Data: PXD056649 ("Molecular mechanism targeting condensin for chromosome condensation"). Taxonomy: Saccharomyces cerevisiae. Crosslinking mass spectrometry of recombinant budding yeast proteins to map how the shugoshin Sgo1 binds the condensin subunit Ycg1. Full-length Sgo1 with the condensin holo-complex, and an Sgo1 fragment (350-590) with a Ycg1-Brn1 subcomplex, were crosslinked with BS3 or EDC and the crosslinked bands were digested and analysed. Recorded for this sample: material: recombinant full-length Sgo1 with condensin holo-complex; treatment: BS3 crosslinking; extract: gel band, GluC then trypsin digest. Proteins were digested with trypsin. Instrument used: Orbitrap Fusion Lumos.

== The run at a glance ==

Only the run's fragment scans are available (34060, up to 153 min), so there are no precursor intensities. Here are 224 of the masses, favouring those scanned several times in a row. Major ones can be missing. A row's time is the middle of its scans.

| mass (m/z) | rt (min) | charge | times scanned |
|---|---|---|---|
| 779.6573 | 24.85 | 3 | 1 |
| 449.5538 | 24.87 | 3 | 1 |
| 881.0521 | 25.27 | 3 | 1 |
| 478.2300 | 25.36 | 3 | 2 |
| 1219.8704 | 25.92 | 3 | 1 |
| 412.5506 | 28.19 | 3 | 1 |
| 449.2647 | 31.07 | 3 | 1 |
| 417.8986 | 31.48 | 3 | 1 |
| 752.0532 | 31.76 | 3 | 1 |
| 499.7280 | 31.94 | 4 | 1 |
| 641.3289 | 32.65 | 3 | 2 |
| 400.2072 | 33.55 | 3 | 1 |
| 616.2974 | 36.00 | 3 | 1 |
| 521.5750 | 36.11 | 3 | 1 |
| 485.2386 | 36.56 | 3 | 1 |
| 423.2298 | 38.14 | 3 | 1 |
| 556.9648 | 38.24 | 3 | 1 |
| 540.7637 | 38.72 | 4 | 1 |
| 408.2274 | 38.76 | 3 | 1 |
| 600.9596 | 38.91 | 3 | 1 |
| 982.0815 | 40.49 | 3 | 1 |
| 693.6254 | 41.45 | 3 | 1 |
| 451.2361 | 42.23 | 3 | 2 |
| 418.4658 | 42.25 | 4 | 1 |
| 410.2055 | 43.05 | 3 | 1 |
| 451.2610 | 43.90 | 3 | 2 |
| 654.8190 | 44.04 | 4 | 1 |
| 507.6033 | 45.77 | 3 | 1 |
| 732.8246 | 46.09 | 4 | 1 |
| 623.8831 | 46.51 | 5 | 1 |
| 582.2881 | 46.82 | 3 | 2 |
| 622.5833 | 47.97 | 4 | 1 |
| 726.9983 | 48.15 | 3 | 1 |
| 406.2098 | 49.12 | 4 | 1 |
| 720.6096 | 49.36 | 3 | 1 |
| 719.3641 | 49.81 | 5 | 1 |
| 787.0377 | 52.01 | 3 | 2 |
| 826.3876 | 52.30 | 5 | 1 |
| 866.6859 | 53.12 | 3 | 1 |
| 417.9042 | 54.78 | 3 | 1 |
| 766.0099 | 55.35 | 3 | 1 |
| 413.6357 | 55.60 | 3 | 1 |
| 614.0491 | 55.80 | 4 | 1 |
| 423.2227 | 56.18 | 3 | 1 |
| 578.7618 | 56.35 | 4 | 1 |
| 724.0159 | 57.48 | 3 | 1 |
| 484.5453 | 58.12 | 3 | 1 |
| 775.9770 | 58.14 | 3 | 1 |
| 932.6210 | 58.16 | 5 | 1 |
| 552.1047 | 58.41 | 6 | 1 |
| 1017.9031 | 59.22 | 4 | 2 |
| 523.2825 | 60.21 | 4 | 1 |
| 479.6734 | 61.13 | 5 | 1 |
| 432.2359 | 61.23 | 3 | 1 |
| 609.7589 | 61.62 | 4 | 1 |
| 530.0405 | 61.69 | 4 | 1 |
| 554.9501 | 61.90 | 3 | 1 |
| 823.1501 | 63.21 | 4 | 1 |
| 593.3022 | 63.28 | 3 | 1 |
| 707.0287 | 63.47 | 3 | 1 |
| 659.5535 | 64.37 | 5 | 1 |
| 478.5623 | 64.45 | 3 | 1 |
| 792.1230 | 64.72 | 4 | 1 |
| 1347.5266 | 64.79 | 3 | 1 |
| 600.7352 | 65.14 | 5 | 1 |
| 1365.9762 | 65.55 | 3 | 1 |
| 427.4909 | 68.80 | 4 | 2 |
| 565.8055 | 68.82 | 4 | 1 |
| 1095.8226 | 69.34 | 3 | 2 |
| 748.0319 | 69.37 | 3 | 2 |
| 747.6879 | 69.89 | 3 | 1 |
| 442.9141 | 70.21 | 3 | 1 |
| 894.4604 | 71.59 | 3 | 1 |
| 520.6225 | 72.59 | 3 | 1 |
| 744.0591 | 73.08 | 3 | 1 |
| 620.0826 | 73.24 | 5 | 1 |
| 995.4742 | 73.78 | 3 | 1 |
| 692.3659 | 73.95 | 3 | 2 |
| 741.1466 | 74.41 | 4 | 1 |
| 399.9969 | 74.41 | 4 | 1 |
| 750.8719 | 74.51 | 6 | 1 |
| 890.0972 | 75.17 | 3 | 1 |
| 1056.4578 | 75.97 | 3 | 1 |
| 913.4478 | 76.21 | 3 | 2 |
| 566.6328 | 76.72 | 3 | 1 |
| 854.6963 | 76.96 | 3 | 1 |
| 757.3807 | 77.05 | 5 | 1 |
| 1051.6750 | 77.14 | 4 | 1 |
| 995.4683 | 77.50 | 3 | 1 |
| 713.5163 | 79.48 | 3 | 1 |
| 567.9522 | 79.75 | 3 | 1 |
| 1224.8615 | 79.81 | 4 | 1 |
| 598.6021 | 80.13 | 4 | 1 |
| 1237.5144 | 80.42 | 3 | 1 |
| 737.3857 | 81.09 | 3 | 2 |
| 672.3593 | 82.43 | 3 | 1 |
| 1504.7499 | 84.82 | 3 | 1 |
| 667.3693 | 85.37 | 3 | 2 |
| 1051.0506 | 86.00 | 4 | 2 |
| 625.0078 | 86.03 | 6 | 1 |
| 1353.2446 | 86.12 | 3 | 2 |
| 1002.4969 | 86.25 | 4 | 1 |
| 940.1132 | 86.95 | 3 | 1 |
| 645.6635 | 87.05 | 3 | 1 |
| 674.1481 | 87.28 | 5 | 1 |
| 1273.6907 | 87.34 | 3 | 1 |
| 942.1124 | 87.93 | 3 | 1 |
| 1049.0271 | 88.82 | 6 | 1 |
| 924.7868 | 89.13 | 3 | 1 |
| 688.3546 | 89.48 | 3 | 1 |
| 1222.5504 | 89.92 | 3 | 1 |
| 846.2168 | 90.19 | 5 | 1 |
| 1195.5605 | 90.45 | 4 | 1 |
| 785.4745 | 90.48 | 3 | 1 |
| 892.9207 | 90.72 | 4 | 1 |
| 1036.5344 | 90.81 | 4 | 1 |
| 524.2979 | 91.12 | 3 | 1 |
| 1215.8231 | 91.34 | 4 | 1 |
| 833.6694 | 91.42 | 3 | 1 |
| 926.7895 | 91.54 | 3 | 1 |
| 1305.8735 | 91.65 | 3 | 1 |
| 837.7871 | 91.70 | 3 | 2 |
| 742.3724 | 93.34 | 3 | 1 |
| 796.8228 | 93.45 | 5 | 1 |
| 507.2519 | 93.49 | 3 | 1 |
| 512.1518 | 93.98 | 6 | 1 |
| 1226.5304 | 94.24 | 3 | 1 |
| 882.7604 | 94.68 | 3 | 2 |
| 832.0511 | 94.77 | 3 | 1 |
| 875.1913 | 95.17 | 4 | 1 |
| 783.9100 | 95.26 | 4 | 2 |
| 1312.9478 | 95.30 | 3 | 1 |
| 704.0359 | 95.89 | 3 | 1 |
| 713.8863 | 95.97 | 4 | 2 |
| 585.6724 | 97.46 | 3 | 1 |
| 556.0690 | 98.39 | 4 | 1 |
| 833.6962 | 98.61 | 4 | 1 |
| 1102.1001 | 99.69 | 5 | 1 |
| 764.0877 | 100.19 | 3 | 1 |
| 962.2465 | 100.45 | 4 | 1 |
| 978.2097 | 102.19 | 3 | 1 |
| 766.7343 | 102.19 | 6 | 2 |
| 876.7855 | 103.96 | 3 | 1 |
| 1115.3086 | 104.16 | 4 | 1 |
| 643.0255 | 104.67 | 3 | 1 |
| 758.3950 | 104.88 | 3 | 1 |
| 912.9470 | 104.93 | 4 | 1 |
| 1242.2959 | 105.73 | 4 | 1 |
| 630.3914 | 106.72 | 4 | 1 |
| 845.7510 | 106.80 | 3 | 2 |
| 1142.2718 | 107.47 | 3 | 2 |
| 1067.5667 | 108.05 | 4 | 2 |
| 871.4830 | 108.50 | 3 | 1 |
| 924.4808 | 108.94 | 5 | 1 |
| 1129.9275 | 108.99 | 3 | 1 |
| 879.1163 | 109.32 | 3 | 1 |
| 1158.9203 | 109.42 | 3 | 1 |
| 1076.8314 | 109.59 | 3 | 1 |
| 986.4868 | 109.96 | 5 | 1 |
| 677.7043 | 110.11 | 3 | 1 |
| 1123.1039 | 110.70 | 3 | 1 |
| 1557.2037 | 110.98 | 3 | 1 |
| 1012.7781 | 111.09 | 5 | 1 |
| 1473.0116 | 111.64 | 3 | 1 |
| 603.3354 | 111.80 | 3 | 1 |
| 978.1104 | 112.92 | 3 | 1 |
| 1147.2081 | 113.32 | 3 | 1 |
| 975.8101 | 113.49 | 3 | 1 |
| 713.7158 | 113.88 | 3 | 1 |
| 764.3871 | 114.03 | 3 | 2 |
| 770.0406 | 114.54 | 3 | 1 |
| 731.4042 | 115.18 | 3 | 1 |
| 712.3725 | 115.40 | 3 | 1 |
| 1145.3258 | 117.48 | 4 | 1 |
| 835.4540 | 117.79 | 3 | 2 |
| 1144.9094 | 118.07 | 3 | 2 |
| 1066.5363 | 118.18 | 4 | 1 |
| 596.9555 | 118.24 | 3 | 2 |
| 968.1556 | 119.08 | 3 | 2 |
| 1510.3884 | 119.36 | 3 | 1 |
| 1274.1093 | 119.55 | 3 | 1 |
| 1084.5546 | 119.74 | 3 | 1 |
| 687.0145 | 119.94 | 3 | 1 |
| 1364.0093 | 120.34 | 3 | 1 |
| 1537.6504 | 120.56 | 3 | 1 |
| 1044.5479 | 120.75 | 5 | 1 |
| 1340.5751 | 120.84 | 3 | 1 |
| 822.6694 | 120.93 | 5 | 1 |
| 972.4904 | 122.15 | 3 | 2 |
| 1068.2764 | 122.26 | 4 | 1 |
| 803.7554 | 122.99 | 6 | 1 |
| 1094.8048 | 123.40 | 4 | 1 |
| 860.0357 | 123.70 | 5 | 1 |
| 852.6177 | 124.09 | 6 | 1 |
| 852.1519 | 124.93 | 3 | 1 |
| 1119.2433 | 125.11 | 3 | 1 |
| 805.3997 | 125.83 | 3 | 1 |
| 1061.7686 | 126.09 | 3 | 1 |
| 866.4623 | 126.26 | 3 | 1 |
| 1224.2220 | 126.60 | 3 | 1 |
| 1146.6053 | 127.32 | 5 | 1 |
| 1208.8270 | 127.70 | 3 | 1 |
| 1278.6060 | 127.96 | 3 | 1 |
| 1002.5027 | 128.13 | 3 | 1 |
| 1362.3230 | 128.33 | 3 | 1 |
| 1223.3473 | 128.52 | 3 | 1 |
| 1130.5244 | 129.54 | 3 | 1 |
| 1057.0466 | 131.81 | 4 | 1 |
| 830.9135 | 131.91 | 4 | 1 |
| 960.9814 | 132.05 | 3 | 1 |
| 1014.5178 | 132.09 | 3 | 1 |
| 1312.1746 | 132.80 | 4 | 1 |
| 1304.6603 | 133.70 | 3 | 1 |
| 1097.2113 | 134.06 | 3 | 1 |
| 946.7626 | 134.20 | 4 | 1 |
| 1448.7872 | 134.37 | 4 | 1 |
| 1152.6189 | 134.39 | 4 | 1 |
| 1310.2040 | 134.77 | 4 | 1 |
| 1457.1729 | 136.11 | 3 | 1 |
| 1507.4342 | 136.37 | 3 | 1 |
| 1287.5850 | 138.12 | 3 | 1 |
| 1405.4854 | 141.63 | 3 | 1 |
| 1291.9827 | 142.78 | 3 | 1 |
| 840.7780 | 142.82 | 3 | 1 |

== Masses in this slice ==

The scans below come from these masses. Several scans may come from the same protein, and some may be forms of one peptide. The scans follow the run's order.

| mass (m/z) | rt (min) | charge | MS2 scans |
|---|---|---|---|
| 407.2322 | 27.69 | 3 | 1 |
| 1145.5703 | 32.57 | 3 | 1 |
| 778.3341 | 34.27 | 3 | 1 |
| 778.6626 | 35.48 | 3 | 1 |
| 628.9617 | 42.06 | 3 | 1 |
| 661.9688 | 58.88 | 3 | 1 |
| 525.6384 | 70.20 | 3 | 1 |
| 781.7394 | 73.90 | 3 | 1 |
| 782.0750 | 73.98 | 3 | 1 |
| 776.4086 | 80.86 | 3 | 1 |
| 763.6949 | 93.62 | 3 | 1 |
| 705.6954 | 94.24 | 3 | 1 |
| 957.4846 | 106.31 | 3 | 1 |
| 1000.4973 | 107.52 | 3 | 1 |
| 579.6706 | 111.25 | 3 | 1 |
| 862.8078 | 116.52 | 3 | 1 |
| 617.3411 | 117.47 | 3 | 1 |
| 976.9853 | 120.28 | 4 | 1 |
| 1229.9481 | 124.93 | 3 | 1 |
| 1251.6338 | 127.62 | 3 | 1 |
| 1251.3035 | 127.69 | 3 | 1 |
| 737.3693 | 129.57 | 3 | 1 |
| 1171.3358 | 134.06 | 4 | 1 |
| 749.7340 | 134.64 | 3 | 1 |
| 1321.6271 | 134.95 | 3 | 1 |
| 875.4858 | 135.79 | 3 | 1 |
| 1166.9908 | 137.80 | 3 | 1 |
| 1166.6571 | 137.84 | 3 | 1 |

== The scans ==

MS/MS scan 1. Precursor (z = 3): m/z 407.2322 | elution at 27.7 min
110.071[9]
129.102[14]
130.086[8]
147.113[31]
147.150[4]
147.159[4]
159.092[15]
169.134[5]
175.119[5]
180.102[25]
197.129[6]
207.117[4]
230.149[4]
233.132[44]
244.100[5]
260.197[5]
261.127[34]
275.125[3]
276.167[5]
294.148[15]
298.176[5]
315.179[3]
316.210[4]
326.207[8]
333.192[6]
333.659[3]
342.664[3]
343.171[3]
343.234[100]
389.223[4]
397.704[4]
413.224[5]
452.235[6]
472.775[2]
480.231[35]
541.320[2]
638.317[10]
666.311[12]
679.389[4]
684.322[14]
Ions assigned: no ion series assigned
Ranked matches: no reliable match

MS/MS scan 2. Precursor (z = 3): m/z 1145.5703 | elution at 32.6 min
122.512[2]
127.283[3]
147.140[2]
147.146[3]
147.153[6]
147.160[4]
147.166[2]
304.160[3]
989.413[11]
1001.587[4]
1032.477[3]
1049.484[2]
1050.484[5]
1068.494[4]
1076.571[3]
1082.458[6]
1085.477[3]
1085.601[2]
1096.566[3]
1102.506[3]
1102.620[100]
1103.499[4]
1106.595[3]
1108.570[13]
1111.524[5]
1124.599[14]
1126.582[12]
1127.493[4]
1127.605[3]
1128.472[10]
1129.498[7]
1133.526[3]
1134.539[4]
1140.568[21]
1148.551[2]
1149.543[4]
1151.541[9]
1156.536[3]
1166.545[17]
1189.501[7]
Ions assigned: no ion series assigned
Ranked matches: not identified

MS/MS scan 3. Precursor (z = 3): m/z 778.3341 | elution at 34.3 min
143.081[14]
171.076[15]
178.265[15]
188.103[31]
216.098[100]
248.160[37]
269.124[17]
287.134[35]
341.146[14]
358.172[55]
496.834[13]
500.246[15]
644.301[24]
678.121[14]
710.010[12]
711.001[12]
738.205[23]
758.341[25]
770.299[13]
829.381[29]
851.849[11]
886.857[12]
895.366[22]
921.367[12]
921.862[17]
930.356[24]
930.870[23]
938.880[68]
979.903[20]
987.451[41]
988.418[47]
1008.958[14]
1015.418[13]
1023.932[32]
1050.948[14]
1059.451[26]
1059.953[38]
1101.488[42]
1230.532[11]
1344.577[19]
Ions assigned:
y2	248.160
y4	500.246
y6	644.301
y7	758.341
y8	829.381
y10	987.451
y11	1101.488
y12	1230.532
y13	1344.577
y16^2	851.849
y17^2	895.366
y18^2	938.880
y19^2	988.418
y20^2	1023.932
y21^2	1059.451
b2	216.098
b3	287.134
b4	358.172
y17-NH3^2	886.857
y19-NH3^2	979.903
y20-NH3^2	1015.418
y21-NH3^2	1050.948
b3-H2O	269.124
b4-NH3	341.146
a2	188.103
int. AA	143.081
y21^2 13C	1059.953
Ranked matches:
- NTAAVSSENDNENGTANGSHDTK - 99%

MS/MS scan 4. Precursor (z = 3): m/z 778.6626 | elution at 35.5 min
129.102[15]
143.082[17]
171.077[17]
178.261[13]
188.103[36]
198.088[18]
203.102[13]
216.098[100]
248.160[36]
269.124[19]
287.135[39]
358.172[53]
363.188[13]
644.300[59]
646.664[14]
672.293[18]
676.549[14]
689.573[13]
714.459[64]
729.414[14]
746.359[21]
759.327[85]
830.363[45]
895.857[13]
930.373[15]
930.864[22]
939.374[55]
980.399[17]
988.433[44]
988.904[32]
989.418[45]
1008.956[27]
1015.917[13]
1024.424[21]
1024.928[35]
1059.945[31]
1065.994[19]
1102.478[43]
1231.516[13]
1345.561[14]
Against scan 3, the neutral mass is about 0.99 Da heavier. The peaks in common include scan 3's b2, b3, b4, y2 and y6. Moved by the same mass: that scan's y7 to 759.327, y8 to 830.363, y10 to 988.433, y11 to 1102.478, y12 to 1231.516.
Ions assigned:
y2	248.160
y3	363.188
y6	644.300
y7	759.327
y8	830.363
y10	988.433
y11	1102.478
y12	1231.516
y13	1345.561
y17^2	895.857
y18^2	939.374
y19^2	988.904
y20^2	1024.424
y21^2	1059.945
b2	216.098
b3	287.135
b4	358.172
b10	989.418
y1-H2O	129.102
y18-H2O^2	930.373
y18-NH3^2	930.864
y19-NH3^2	980.399
y20-NH3^2	1015.917
b2-H2O	198.088
b3-H2O	269.124
a2	188.103
int. AA	143.082
y20^2 13C	1024.928
Ranked matches:
- NTAAVSSENDNENGTAN[Deamidated]GSHDTK - 99%

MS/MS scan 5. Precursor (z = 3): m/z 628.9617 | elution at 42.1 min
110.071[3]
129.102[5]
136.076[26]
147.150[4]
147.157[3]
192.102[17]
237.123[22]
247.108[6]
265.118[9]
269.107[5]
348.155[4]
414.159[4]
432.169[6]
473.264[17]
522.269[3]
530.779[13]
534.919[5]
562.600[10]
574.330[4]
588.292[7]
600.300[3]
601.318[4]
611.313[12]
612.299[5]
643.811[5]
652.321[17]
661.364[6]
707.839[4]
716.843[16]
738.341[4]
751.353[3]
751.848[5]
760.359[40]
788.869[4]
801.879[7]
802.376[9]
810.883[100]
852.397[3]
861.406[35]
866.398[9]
Ions assigned:
y8^2	473.264
y9^2	530.779
y10^2	588.292
y11^2	652.321
y12^2	716.843
y13^2	760.359
y14^2	810.883
y15^2	861.406
b2	265.118
y9-NH3^2	522.269
y11-NH3^2	643.811
y12-H2O^2	707.839
y13-H2O^2	751.353
y13-NH3^2	751.848
y14-H2O^2	801.879
y14-NH3^2	802.376
y15-H2O^2	852.397
b2-H2O	247.108
b3-H2O	348.155
a2	237.123
Imm-Y	136.076
Ranked matches:
- YTTSEQDDQSATINRR - 99%

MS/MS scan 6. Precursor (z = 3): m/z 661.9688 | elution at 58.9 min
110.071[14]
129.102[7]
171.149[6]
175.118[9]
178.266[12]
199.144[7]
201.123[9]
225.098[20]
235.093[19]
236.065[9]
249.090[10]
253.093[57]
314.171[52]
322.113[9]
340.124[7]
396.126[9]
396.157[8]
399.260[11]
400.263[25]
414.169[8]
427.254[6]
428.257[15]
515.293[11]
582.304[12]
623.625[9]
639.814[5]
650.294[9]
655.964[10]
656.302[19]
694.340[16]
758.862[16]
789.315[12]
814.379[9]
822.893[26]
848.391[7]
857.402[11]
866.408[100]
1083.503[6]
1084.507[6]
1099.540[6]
Ions assigned:
y1	175.118
y4	582.304
y11^2	694.340
y12^2	758.862
y13^2	822.893
y14^2	866.408
y15^3	623.625
b2	253.093
b3	340.124
y13-NH3^2	814.379
y14-H2O^2	857.402
b3-H2O	322.113
a2	225.098
p-H2O^3	655.964
Imm-H	110.071
p-H2O^3 13C	656.302
Ranked matches:
- DHSQEGTTFNERPYFR - 90%

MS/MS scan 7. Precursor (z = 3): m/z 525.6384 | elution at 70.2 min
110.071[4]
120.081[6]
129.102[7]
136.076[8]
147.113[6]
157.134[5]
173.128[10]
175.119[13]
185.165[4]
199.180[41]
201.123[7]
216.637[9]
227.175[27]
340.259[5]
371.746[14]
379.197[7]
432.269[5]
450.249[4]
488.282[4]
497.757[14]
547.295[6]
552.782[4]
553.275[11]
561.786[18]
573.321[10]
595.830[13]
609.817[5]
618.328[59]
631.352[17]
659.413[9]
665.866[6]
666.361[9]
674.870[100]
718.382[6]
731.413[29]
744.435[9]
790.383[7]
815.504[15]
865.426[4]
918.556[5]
Ions assigned:
y1	175.119
y3	432.269
y3^2	216.637
y4	547.295
y8^2	497.757
y9^2	561.786
y10^2	618.328
y11^2	674.870
y11^3	450.249
y12^2	731.413
b2	227.175
b3	340.259
y9-H2O^2	552.782
y9-NH3^2	553.275
y10-NH3^2	609.817
y11-H2O^2	665.866
y11-NH3^2	666.361
a2	199.180
Imm-F	120.081
Ranked matches:
- LLILQGFKDDTRR - 99%

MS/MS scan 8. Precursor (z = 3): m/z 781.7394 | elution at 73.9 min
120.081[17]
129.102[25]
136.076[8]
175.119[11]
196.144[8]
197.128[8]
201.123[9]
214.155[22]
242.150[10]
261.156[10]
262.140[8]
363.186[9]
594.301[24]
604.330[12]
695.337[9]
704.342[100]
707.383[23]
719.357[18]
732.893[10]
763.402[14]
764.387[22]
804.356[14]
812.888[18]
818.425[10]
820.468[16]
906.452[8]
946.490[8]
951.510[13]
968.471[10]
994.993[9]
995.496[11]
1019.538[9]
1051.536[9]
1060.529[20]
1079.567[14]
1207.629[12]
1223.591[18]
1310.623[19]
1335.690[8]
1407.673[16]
Ions assigned:
y1	175.119
y4	594.301
y5	707.383
y6	820.468
y7	951.510
y8	1079.567
y9	1207.629
y10	1335.690
y15^2	994.993
y16^2	1051.536
b2	242.150
y16-CH4SO^2	1019.538
a2	214.155
Imm-Y	136.076
y15^2 13C	995.496
Ranked matches:
- QIILM[Oxidation]QQHQQQMLIYQQR - 99%

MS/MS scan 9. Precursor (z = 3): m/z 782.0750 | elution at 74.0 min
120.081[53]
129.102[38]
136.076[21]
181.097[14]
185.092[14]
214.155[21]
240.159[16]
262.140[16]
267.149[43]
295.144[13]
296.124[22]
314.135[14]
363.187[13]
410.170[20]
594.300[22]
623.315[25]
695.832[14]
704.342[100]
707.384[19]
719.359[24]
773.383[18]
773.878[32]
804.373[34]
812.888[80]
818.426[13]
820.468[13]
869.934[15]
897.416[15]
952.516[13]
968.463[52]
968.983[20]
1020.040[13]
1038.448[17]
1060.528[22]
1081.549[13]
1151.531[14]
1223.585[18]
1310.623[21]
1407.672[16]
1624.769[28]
Ions assigned:
y4	594.300
y5	707.384
y6	820.468
a2	214.155
Imm-Y	136.076
Ranked matches:
- QIILMQQHQQQM[Oxidation]LIYQQR picked at isotope +1 - 40%
- QIILM[Oxidation]QQHQQQMLIYQQR picked at isotope +1 - 20%
- something unlisted - 40%
Too few site-determining ions to place the modification firmly.

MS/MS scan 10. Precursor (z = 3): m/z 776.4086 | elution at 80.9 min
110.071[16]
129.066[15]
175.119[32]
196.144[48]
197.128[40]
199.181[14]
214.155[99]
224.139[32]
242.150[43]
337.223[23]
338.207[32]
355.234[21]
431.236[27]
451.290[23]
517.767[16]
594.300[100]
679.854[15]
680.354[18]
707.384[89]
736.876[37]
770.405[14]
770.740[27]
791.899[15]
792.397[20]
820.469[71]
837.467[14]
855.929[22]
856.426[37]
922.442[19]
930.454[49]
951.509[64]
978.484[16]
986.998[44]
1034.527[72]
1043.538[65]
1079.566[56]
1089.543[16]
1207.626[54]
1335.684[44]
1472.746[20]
Compared with scan 8, the neutral mass is about 15.99 Da lighter. The peaks in common include that scan's y1, y4, y5, y6, y7, y8, y9 and y10. Moved by the same mass, divided by the ion's charge: that scan's y15^2 to 986.998, y16^2 to 1043.538.
Ions assigned:
y1	175.119
y3	431.236
y4	594.300
y5	707.384
y6	820.469
y7	951.509
y8	1079.566
y9	1207.626
y10	1335.684
y11	1472.746
y11^2	736.876
y14^2	930.454
y15^2	986.998
y16^2	1043.538
b2	242.150
b3	355.234
y12-NH3^2	792.397
y13-NH3^2	856.426
y15-NH3^2	978.484
b2-H2O	224.139
b3-H2O	337.223
b3-NH3	338.207
b4-NH3	451.290
b7-H2O	837.467
b11-H2O^2	679.854
a2	214.155
p-H2O^3	770.405
p-NH3^3	770.740
Imm-H	110.071
b11-H2O^2 13C	680.354
Ranked matches:
- QIILMQQHQQQMLIYQQR - 99%

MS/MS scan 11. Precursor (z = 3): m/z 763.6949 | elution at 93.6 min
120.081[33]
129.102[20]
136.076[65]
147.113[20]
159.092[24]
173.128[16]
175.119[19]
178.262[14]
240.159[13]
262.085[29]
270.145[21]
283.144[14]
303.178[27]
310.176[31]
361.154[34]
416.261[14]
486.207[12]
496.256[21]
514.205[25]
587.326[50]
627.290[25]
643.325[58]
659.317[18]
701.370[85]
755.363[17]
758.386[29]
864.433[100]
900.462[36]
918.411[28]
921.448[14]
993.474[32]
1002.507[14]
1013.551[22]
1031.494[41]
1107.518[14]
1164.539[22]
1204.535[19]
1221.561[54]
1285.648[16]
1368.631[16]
Ions assigned:
y1	175.119
y3	303.178
y4	416.261
y6	587.326
y7	701.370
y8	864.433
y9	993.474
y10	1107.518
y11	1164.539
y12	1221.561
y13	1368.631
b2	262.085
b3	361.154
b6	659.317
b7	758.386
b8	921.448
y12-NH3	1204.535
Imm-F	120.081
Imm-Y	136.076
Ranked matches:
- TC[Carbamidomethyl]VLQGVYFGGNEYNGNLGAR - 99%

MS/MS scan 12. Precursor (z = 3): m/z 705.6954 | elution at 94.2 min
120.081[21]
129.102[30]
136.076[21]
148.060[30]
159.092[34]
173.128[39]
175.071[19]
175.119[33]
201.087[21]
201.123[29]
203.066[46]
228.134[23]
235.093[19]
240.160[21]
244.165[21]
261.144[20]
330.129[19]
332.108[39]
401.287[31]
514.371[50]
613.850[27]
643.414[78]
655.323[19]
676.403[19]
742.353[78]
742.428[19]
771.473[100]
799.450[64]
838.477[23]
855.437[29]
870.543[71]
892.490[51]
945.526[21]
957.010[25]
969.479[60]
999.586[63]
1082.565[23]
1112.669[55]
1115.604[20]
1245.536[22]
Ions assigned:
y1	175.119
y3	401.287
y4	514.371
y5	643.414
y6	771.473
y7	870.543
y8	999.586
y9	1112.669
y12^2	742.428
y13^2	799.450
y14^2	892.490
y15^2	957.010
b2	203.066
b3	332.108
b10	1245.536
y11-NH3^2	676.403
a2	175.071
int. VQ	228.134
Imm-W	159.092
Ranked matches:
- SDEWNDQKLEVQEIILR - 99%

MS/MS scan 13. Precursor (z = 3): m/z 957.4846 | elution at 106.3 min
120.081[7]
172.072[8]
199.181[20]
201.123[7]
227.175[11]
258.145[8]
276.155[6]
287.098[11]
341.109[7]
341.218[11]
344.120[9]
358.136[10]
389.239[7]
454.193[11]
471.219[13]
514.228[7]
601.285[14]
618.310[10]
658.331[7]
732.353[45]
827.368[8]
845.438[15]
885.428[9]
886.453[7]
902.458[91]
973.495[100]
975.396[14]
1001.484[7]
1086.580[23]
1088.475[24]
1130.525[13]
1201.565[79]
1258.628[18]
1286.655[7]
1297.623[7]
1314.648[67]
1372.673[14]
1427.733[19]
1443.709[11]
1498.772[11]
Ions assigned:
y2	276.155
y3	389.239
y5	618.310
y6	732.353
y7	845.438
y8	902.458
y9	973.495
y10	1086.580
y12	1258.628
y13	1372.673
y14	1443.709
b2	227.175
b3	341.218
b8	886.453
b9	1001.484
b10	1130.525
b11	1201.565
b11^2	601.285
b12	1314.648
b13	1427.733
b14	1498.772
y2-H2O	258.145
y8-NH3	885.428
b12-NH3	1297.623
a2	199.181
a12	1286.655
int. NG	172.072
int. NGD	287.098
int. NND	344.120
int. ANGD	358.136
Imm-F	120.081
Ranked matches:
- LINFGFGHDEAILANGDIAGINNDIEK - 99%

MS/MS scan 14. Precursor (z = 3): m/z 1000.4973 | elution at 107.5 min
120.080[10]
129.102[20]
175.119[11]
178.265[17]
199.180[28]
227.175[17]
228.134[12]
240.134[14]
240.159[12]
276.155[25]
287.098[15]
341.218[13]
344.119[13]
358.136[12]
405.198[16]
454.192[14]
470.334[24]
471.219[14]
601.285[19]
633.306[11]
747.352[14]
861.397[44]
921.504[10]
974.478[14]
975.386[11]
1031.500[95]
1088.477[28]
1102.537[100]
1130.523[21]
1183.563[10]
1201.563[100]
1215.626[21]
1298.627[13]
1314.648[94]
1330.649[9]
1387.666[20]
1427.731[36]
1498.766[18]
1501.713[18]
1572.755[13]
Compared with scan 13, this peptide measures about 129.04 Da heavier. Shared peaks include scan 13's b2, b3, b10, b11, b11^2, b12, b13 and b14. Moved by the same mass: that scan's y2 to 405.198 (y3 here), y5 to 747.352 (y6 here), y6 to 861.397 (y7 here), y7 to 974.478 (y8 here), y8 to 1031.500 (y9 here).
Ions assigned:
y2	276.155
y3	405.198
y5	633.306
y6	747.352
y7	861.397
y8	974.478
y9	1031.500
y10	1102.537
y11	1215.626
y12	1330.649
y13	1387.666
y14	1501.713
y15	1572.755
b2	227.175
b3	341.218
b10	1130.523
b11	1201.563
b11^2	601.285
b12	1314.648
b13	1427.731
b14	1498.766
a2	199.180
int. IN	228.134
int. NGD	287.098
int. NND	344.119
int. ANGD	358.136
Imm-F	120.080
Ranked matches:
- LINFGFGHDEAILANGDIAGINNDIEKE - 99%

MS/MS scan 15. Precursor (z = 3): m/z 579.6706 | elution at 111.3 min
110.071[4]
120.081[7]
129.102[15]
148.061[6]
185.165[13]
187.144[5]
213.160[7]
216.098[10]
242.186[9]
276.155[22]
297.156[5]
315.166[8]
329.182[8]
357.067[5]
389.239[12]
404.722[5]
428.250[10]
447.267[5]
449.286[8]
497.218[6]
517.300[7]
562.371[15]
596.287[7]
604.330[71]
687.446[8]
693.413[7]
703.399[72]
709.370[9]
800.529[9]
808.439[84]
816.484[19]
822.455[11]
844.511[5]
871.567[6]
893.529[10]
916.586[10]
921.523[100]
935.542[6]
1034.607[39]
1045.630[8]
Ions assigned:
y1	148.061
y2	276.155
y3	389.239
y4	517.300
y5	604.330
y6	703.399
y7	816.484
b2	213.160
b4	449.286
b5	562.371
b6	693.413
b7	808.439
b7^2	404.722
b8	921.523
b9	1034.607
a2	185.165
a8	893.529
int. SQ	216.098
int. IK	242.186
int. VSQ-H2O	297.156
int. VSQ	315.166
int. SQI	329.182
int. LVSQ	428.250
int. HLMD	497.218
Imm-H	110.071
Ranked matches:
- VLVHLMDILVSQIKE - 99%

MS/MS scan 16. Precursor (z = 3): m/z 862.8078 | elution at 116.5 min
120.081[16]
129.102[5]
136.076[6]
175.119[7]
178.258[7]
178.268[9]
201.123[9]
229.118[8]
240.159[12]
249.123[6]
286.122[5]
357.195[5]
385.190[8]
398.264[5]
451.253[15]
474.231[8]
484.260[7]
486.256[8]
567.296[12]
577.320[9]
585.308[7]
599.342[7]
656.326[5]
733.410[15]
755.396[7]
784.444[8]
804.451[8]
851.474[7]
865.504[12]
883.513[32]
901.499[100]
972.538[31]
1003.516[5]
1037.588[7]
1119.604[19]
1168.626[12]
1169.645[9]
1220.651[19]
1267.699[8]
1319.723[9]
Ions assigned:
y5	577.320
y7	733.410
y8	804.451
y9	901.499
y9^2	451.253
y10	972.538
y11	1119.604
y12	1220.651
y13	1319.723
y1-H2O	129.102
b2-NH3^2	120.081
int. VT	201.123
int. VE	229.118
int. TF	249.123
int. PGM	286.122
int. PGMV	385.190
int. PGMVV	484.260
int. PGMVVT	585.308
Ranked matches:
- RVETGVIKPGMVVTFAPAGVTTEVK - 90%

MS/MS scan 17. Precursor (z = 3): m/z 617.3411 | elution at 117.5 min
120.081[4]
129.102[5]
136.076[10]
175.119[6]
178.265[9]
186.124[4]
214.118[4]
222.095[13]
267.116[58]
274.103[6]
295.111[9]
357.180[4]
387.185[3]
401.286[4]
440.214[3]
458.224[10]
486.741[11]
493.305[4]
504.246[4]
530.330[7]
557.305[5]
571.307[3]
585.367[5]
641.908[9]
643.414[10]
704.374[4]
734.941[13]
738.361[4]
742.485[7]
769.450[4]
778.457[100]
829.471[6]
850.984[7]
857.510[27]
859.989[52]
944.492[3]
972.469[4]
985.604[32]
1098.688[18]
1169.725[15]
Ions assigned:
y1	175.119
y3	401.286
y4	530.330
y5	643.414
y6	742.485
y7	857.510
y8	985.604
y8^2	493.305
y9	1098.688
y10	1169.725
y10^2	585.367
y11^2	641.908
y13^2	734.941
y14^2	778.457
y15^2	859.989
b2	295.111
y14-H2O^2	769.450
y15-H2O^2	850.984
a2	267.116
int. SGE	274.103
int. SGEL	387.185
Imm-Y	136.076
Ranked matches:
- MYSGELAIKDVIELLR - 99%

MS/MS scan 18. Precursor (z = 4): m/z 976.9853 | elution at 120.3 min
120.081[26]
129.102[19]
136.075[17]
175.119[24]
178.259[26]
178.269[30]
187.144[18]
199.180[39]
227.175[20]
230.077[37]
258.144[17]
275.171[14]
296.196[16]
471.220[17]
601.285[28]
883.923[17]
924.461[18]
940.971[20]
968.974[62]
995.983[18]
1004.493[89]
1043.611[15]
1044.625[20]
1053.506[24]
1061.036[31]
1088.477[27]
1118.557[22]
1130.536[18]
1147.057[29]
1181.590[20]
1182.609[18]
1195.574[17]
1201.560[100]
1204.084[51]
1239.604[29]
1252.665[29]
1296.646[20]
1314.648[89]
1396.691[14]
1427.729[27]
Against scan 14, the neutral mass is about 905.44 Da heavier. The peaks in common include that scan's b2, b10, b11, b11^2, b12 and b13. Moved by the same mass: scan 14's y2 to 1181.590 (y9 here).
Ions assigned:
y2	275.171
y7	924.461
y8	1053.506
y9	1181.590
y14^2	883.923
y16^2	968.974
y17^2	1004.493
y18^2	1061.036
y19^2	1118.557
y20^2	1147.057
y21^2	1204.084
y22^2	1239.604
b2	227.175
b10	1130.536
b11	1201.560
b11^2	601.285
b12	1314.648
b13	1427.729
y1-H2O	129.102
y2-NH3	258.144
y17-NH3^2	995.983
y21-NH3^2	1195.574
b12-H2O	1296.646
b18-NH3^2	940.971
a2	199.180
int. ND	230.077
Imm-F	120.081
Imm-Y	136.075
Ranked matches:
- LINFGFGHDEAILANGDIAGINNDIEKEMQNYLQK - 90%

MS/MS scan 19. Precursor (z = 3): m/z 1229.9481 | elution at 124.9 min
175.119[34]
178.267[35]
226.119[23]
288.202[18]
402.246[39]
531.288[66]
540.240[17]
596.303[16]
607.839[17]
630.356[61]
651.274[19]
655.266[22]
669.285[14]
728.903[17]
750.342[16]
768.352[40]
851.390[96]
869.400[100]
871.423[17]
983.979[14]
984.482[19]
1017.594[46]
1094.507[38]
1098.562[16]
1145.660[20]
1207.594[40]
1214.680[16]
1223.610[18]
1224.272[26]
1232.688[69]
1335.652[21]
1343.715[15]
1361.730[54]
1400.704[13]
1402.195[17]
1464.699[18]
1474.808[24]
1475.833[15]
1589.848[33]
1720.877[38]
Ions assigned: no ion series assigned
Ranked matches: no reliable match

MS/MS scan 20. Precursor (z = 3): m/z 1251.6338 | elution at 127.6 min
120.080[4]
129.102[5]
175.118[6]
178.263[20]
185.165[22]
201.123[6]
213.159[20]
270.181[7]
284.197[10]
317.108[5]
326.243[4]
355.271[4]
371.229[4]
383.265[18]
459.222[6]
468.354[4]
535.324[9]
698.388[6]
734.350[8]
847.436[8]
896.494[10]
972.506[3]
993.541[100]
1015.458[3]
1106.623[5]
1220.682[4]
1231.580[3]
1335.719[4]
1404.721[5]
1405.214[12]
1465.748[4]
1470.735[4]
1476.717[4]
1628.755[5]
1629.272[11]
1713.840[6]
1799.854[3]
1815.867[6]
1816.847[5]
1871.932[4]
Ions assigned:
y4	535.324
y5	698.388
y7	896.494
y8	993.541
y9	1106.623
y10	1220.682
y11	1335.719
y15	1871.932
y23^2	1405.214
y24^2	1470.735
y27^2	1628.755
y29^2	1713.840
b2	213.159
b3	326.243
b4	383.265
y1-H2O	129.102
y3-NH3	371.229
a2	185.165
a4	355.271
int. IS	201.123
int. ILG	284.197
int. SND	317.108
int. PPTY	459.222
int. PPTYFQ	734.350
Imm-F	120.080
Ranked matches:
- VILGISNDMPSFLIENHYELMN[Deamidated]NLPPTYFQLK picked at isotope +1 - 35%
- VILGISNDMPSFLIEN[Deamidated]HYELMNNLPPTYFQLK picked at isotope +1 - 30%
- VILGISN[Deamidated]DMPSFLIENHYELMNNLPPTYFQLK picked at isotope +1 - 15%
- VILGISNDMPSFLIENHYELMNN[Deamidated]LPPTYFQLK picked at isotope +1 - 5%

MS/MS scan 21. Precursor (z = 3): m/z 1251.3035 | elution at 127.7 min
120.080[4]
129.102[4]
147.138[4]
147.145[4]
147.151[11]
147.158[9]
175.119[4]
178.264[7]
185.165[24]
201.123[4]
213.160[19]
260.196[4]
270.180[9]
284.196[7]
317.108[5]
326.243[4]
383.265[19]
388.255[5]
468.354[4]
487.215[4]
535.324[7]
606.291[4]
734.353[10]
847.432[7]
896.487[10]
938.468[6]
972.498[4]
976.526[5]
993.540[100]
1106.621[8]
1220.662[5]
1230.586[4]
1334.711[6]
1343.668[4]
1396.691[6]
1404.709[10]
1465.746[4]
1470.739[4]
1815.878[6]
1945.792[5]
Ions assigned:
y2	260.196
y3	388.255
y4	535.324
y7	896.487
y8	993.540
y9	1106.621
y10	1220.662
y11	1334.711
y12	1465.746
y23^2	1404.709
b2	213.160
b3	326.243
b4	383.265
y1-H2O	129.102
a2	185.165
int. IS	201.123
int. ILG	284.196
int. SND	317.108
int. PPTYF	606.291
int. PPTYFQ	734.353
Imm-F	120.080
Ranked matches:
- VILGISNDMPSFLIENHYELMNNLPPTYFQLK picked at isotope +1 - 90%

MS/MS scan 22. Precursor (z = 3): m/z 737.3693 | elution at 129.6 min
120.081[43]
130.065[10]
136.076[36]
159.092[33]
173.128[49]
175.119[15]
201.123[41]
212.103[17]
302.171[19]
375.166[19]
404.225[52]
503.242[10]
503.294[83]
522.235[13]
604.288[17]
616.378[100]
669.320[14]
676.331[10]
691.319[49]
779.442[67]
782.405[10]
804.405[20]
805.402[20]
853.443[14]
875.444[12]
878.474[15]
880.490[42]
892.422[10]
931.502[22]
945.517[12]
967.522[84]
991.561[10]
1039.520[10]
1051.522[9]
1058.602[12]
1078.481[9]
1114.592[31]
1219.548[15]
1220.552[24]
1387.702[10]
Ions assigned:
y1	175.119
y3	404.225
y4	503.294
y5	616.378
y6	779.442
y7	880.490
y8	967.522
y9	1114.592
y11	1387.702
b2	201.123
b3	302.171
b6	676.331
b8-H2O	892.422
a2	173.128
int. PN	212.103
int. PNY	375.166
int. PNYF	522.235
Imm-F	120.081
Imm-Y	136.076
Imm-W	159.092
Ranked matches:
- SLTPNYFSWFSTYLVTQR - 99%

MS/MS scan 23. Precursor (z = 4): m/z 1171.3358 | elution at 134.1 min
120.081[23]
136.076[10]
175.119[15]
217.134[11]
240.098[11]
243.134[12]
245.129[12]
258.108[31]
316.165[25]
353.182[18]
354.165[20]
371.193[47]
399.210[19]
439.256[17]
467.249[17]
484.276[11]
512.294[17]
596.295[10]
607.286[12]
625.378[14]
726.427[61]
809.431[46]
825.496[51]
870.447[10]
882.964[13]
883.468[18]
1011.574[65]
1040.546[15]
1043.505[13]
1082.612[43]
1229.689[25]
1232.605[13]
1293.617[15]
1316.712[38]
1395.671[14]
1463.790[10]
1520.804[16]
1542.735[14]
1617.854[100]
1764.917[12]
Ions assigned:
y1	175.119
y3	399.210
y4	512.294
y5	625.378
y6	726.427
y7	825.496
y8	1011.574
y9	1082.612
y10	1229.689
y11	1316.712
y12	1463.790
y13	1520.804
y14	1617.854
y14^2	809.431
y15	1764.917
y15^2	882.964
y18^2	1040.546
b2	258.108
b3	371.193
b4	484.276
b2-H2O	240.098
b3-H2O	353.182
b3-NH3	354.165
b4-NH3	467.249
b5-NH3	596.295
b9-H2O	1043.505
b22-NH3^2	1293.617
int. PF-CO	217.134
int. EL	243.134
int. PF	245.129
int. PFA	316.165
int. PGFSFA	607.286
Imm-F	120.081
Imm-Y	136.076
y15^2 13C	883.468
Ranked matches:
- QELIEFDSVFYNTFSGYLHALQPFAFPGFSFAWVTLLSHR - 90%

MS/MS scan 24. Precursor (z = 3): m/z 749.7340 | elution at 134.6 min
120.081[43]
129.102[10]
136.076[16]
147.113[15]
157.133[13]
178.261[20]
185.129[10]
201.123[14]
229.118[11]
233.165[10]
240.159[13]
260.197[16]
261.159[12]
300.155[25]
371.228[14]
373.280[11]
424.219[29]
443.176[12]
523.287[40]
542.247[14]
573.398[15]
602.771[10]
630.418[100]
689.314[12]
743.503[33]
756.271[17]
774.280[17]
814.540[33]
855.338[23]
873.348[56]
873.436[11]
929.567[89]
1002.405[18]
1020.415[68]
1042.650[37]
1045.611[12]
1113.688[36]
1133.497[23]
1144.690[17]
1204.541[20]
Ions assigned:
y1	147.113
y2	260.197
y3	373.280
y5	573.398
y6	630.418
y7	743.503
y8	814.540
y9	929.567
y10	1042.650
y11	1113.688
b7	774.280
b8	873.348
b9	1020.415
b10	1133.497
b11	1204.541
y1-H2O	129.102
b7-H2O	756.271
b8-H2O	855.338
b9-H2O	1002.405
int. IA-CO	157.133
int. IA	185.129
int. SL	201.123
int. EV	229.118
int. FI-CO	233.165
int. FI	261.159
int. AID	300.155
int. LGSL	371.228
int. PTDE	443.176
int. PTDEV	542.247
int. PTDEVF	689.314
Imm-F	120.081
Ranked matches:
- ESDPTDEVFIAIDALGSLIIK picked at isotope +1 - 99%

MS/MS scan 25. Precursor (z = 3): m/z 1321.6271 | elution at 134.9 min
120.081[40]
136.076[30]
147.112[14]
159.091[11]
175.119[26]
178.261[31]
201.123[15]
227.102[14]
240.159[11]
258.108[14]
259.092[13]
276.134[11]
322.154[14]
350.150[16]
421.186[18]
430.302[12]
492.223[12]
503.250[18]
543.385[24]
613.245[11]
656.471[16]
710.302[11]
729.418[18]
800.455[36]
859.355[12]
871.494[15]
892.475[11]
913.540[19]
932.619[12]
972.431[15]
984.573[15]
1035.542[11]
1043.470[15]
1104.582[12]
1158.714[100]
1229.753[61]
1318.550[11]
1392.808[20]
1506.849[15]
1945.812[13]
Ions assigned:
y1	147.112
y4	430.302
y5	543.385
y6	656.471
y8	932.619
y10	1158.714
y11	1229.753
y12	1392.808
y13	1506.849
b2	259.092
b8	859.355
b9	972.431
b10	1043.470
b6-H2O	613.245
b7-H2O	710.302
int. LS	201.123
int. PE	227.102
int. QE	258.108
int. FQ	276.134
int. PEYL	503.250
int. PEYLIL	729.418
Imm-F	120.081
Imm-Y	136.076
Ranked matches:
- EELSDGPMLAYFQEC[Carbamidomethyl]FFEDFNYAPEYLILALVK picked at isotope +1 - 90%

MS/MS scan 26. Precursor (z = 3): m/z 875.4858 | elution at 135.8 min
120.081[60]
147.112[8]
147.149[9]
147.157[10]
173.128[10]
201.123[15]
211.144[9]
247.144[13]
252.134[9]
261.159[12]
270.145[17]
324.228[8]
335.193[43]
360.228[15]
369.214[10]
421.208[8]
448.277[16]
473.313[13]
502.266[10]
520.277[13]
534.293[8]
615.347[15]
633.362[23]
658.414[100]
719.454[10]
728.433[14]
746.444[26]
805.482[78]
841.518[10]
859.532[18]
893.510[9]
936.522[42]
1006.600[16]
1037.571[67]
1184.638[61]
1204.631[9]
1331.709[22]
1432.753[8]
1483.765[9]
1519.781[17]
Ions assigned:
y1	147.112
y3	335.193
y4	448.277
y6	658.414
y7	805.482
y8	936.522
y9	1037.571
y10	1184.638
y11	1331.709
y12	1432.753
y13	1519.781
b2	201.123
b5	534.293
b6	633.362
b7	746.444
b8	859.532
b9	1006.600
b3-H2O	270.145
b4-H2O	369.214
b6-H2O	615.347
b7-H2O	728.433
b8-H2O	841.518
a2	173.128
int. PL	211.144
int. VF	247.144
int. LF	261.159
int. PLI	324.228
int. FVI	360.228
int. SSVF	421.208
int. FVIL	473.313
Imm-F	120.081
Ranked matches:
- ISSVFVILFVSTFFTMFPLISTK - 99%

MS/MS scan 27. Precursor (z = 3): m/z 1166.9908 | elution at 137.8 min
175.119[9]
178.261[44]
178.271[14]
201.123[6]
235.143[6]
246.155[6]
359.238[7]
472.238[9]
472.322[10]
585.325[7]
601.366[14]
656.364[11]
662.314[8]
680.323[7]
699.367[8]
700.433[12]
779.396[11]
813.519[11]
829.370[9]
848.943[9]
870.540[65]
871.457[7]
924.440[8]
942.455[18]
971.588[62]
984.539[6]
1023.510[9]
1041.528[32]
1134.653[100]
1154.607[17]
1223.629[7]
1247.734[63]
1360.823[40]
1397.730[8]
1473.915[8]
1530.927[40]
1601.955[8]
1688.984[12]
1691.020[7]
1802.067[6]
Ions assigned:
y1	175.119
y2	246.155
y3	359.238
y4	472.322
y5	601.366
y6	700.433
y7	813.519
y8	870.540
y9	971.588
y10	1134.653
y11	1247.734
y12	1360.823
y13	1473.915
y14	1530.927
y15	1601.955
y16	1688.984
y17	1802.067
b8	829.370
b9	942.455
b10	1041.528
b11	1154.607
b14	1397.730
b9-H2O	924.440
b10-H2O	1023.510
b12-H2O	1223.629
a2	235.143
int. IS	201.123
Ranked matches:
- YVSGSYTALVISGVLDAISAGILLYTGLVELLAR picked at isotope +1 - 99%

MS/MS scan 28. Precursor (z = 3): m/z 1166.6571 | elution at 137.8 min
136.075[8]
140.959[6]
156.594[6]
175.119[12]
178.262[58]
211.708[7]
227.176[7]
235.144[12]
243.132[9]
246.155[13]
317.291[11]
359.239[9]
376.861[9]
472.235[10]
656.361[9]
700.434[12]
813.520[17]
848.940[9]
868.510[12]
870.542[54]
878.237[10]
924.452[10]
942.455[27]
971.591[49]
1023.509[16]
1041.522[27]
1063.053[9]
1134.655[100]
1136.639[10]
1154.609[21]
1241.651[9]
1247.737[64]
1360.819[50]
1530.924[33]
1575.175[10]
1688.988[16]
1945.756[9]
Ions assigned:
y1	175.119
y2	246.155
y3	359.239
y6	700.434
y7	813.520
y8	870.542
y9	971.591
y10	1134.655
y11	1247.737
y12	1360.819
y14	1530.924
y16	1688.988
b9	942.455
b10	1041.522
b11	1154.609
b12	1241.651
b9-H2O	924.452
b10-H2O	1023.509
a2	235.144
int. IL	227.176
int. EL	243.132
Imm-Y	136.075
Ranked matches:
- YVSGSYTALVISGVLDAISAGILLYTGLVELLAR - 90%

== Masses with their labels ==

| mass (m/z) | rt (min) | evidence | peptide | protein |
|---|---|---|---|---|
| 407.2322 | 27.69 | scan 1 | no label | - |
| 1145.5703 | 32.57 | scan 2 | no label | - |
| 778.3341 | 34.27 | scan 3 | NTAAVSSENDNENGTANGSHDTK | ZRT1 |
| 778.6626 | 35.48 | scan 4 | NTAAVSSENDNENGTAN[Deamidated]GSHDTK | ZRT1 |
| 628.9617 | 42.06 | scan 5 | YTTSEQDDQSATINRR | CDC39 |
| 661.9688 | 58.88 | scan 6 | DHSQEGTTFNERPYFR | CDC39 |
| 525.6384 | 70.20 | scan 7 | LLILQGFKDDTRR | CDC39 |
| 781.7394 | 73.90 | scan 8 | QIILM[Oxidation]QQHQQQMLIYQQR | CDC39 |
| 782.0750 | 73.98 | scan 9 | QIILMQQHQQQM[Oxidation]LIYQQR picked at isotope +1 (only a guess) | CDC39, if the peptide is right |
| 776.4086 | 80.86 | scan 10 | QIILMQQHQQQMLIYQQR | CDC39 |
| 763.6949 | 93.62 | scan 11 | TC[Carbamidomethyl]VLQGVYFGGNEYNGNLGAR | ZRT1 |
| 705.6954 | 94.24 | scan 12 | SDEWNDQKLEVQEIILR | CDC39 |
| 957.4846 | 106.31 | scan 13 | LINFGFGHDEAILANGDIAGINNDIEK | CDC39 |
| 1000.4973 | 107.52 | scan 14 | LINFGFGHDEAILANGDIAGINNDIEKE | CDC39 |
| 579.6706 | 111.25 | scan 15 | VLVHLMDILVSQIKE | CDC39 |
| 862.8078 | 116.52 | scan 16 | RVETGVIKPGMVVTFAPAGVTTEVK | TEF1 |
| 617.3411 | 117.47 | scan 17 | MYSGELAIKDVIELLR | CDC39 |
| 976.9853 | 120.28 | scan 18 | LINFGFGHDEAILANGDIAGINNDIEKEMQNYLQK | CDC39 |
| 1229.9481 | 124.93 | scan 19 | no label | - |
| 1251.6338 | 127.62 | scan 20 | VILGISNDMPSFLIENHYELMN[Deamidated]NLPPTYFQLK picked at isotope +1 (uncertain) | CDC39 |
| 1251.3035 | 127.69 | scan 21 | VILGISNDMPSFLIENHYELMNNLPPTYFQLK picked at isotope +1 | CDC39 |
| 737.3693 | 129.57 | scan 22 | SLTPNYFSWFSTYLVTQR | CDC39 |
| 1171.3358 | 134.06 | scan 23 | QELIEFDSVFYNTFSGYLHALQPFAFPGFSFAWVTLLSHR | CDC39 |
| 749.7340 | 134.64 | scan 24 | ESDPTDEVFIAIDALGSLIIK picked at isotope +1 | CDC39 |
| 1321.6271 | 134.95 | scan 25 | EELSDGPMLAYFQEC[Carbamidomethyl]FFEDFNYAPEYLILALVK picked at isotope +1 | CDC39 |
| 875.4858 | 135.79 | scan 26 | ISSVFVILFVSTFFTMFPLISTK | ZRT1 |
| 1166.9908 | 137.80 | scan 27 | YVSGSYTALVISGVLDAISAGILLYTGLVELLAR picked at isotope +1 | ZRT1 |
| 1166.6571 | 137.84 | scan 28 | YVSGSYTALVISGVLDAISAGILLYTGLVELLAR | ZRT1 |

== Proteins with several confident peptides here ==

- Scans 3, 4, 11, 26, 27 and 28: 4 peptides of Zinc-regulated transporter 1 (ZRT1, P32804). These scans cover residues 30-73, 173-195 and 307-340 of its 376 residues.
- Scans 5, 6, 7, 8, 10, 12, 13, 14, 15, 17, 18, 20, 21, 22, 23, 24 and 25: 15 peptides of General negative regulator of transcription subunit 1 (CDC39, P25655). These scans cover residues 361-393, 573-623, 811-828, 1017-1034, 1366-1380, 1629-1662, 1679-1694, 1721-1760, 1812-1843, 2012-2028 and 2085-2100 of its 2108 residues. Scan 9 may belong here too.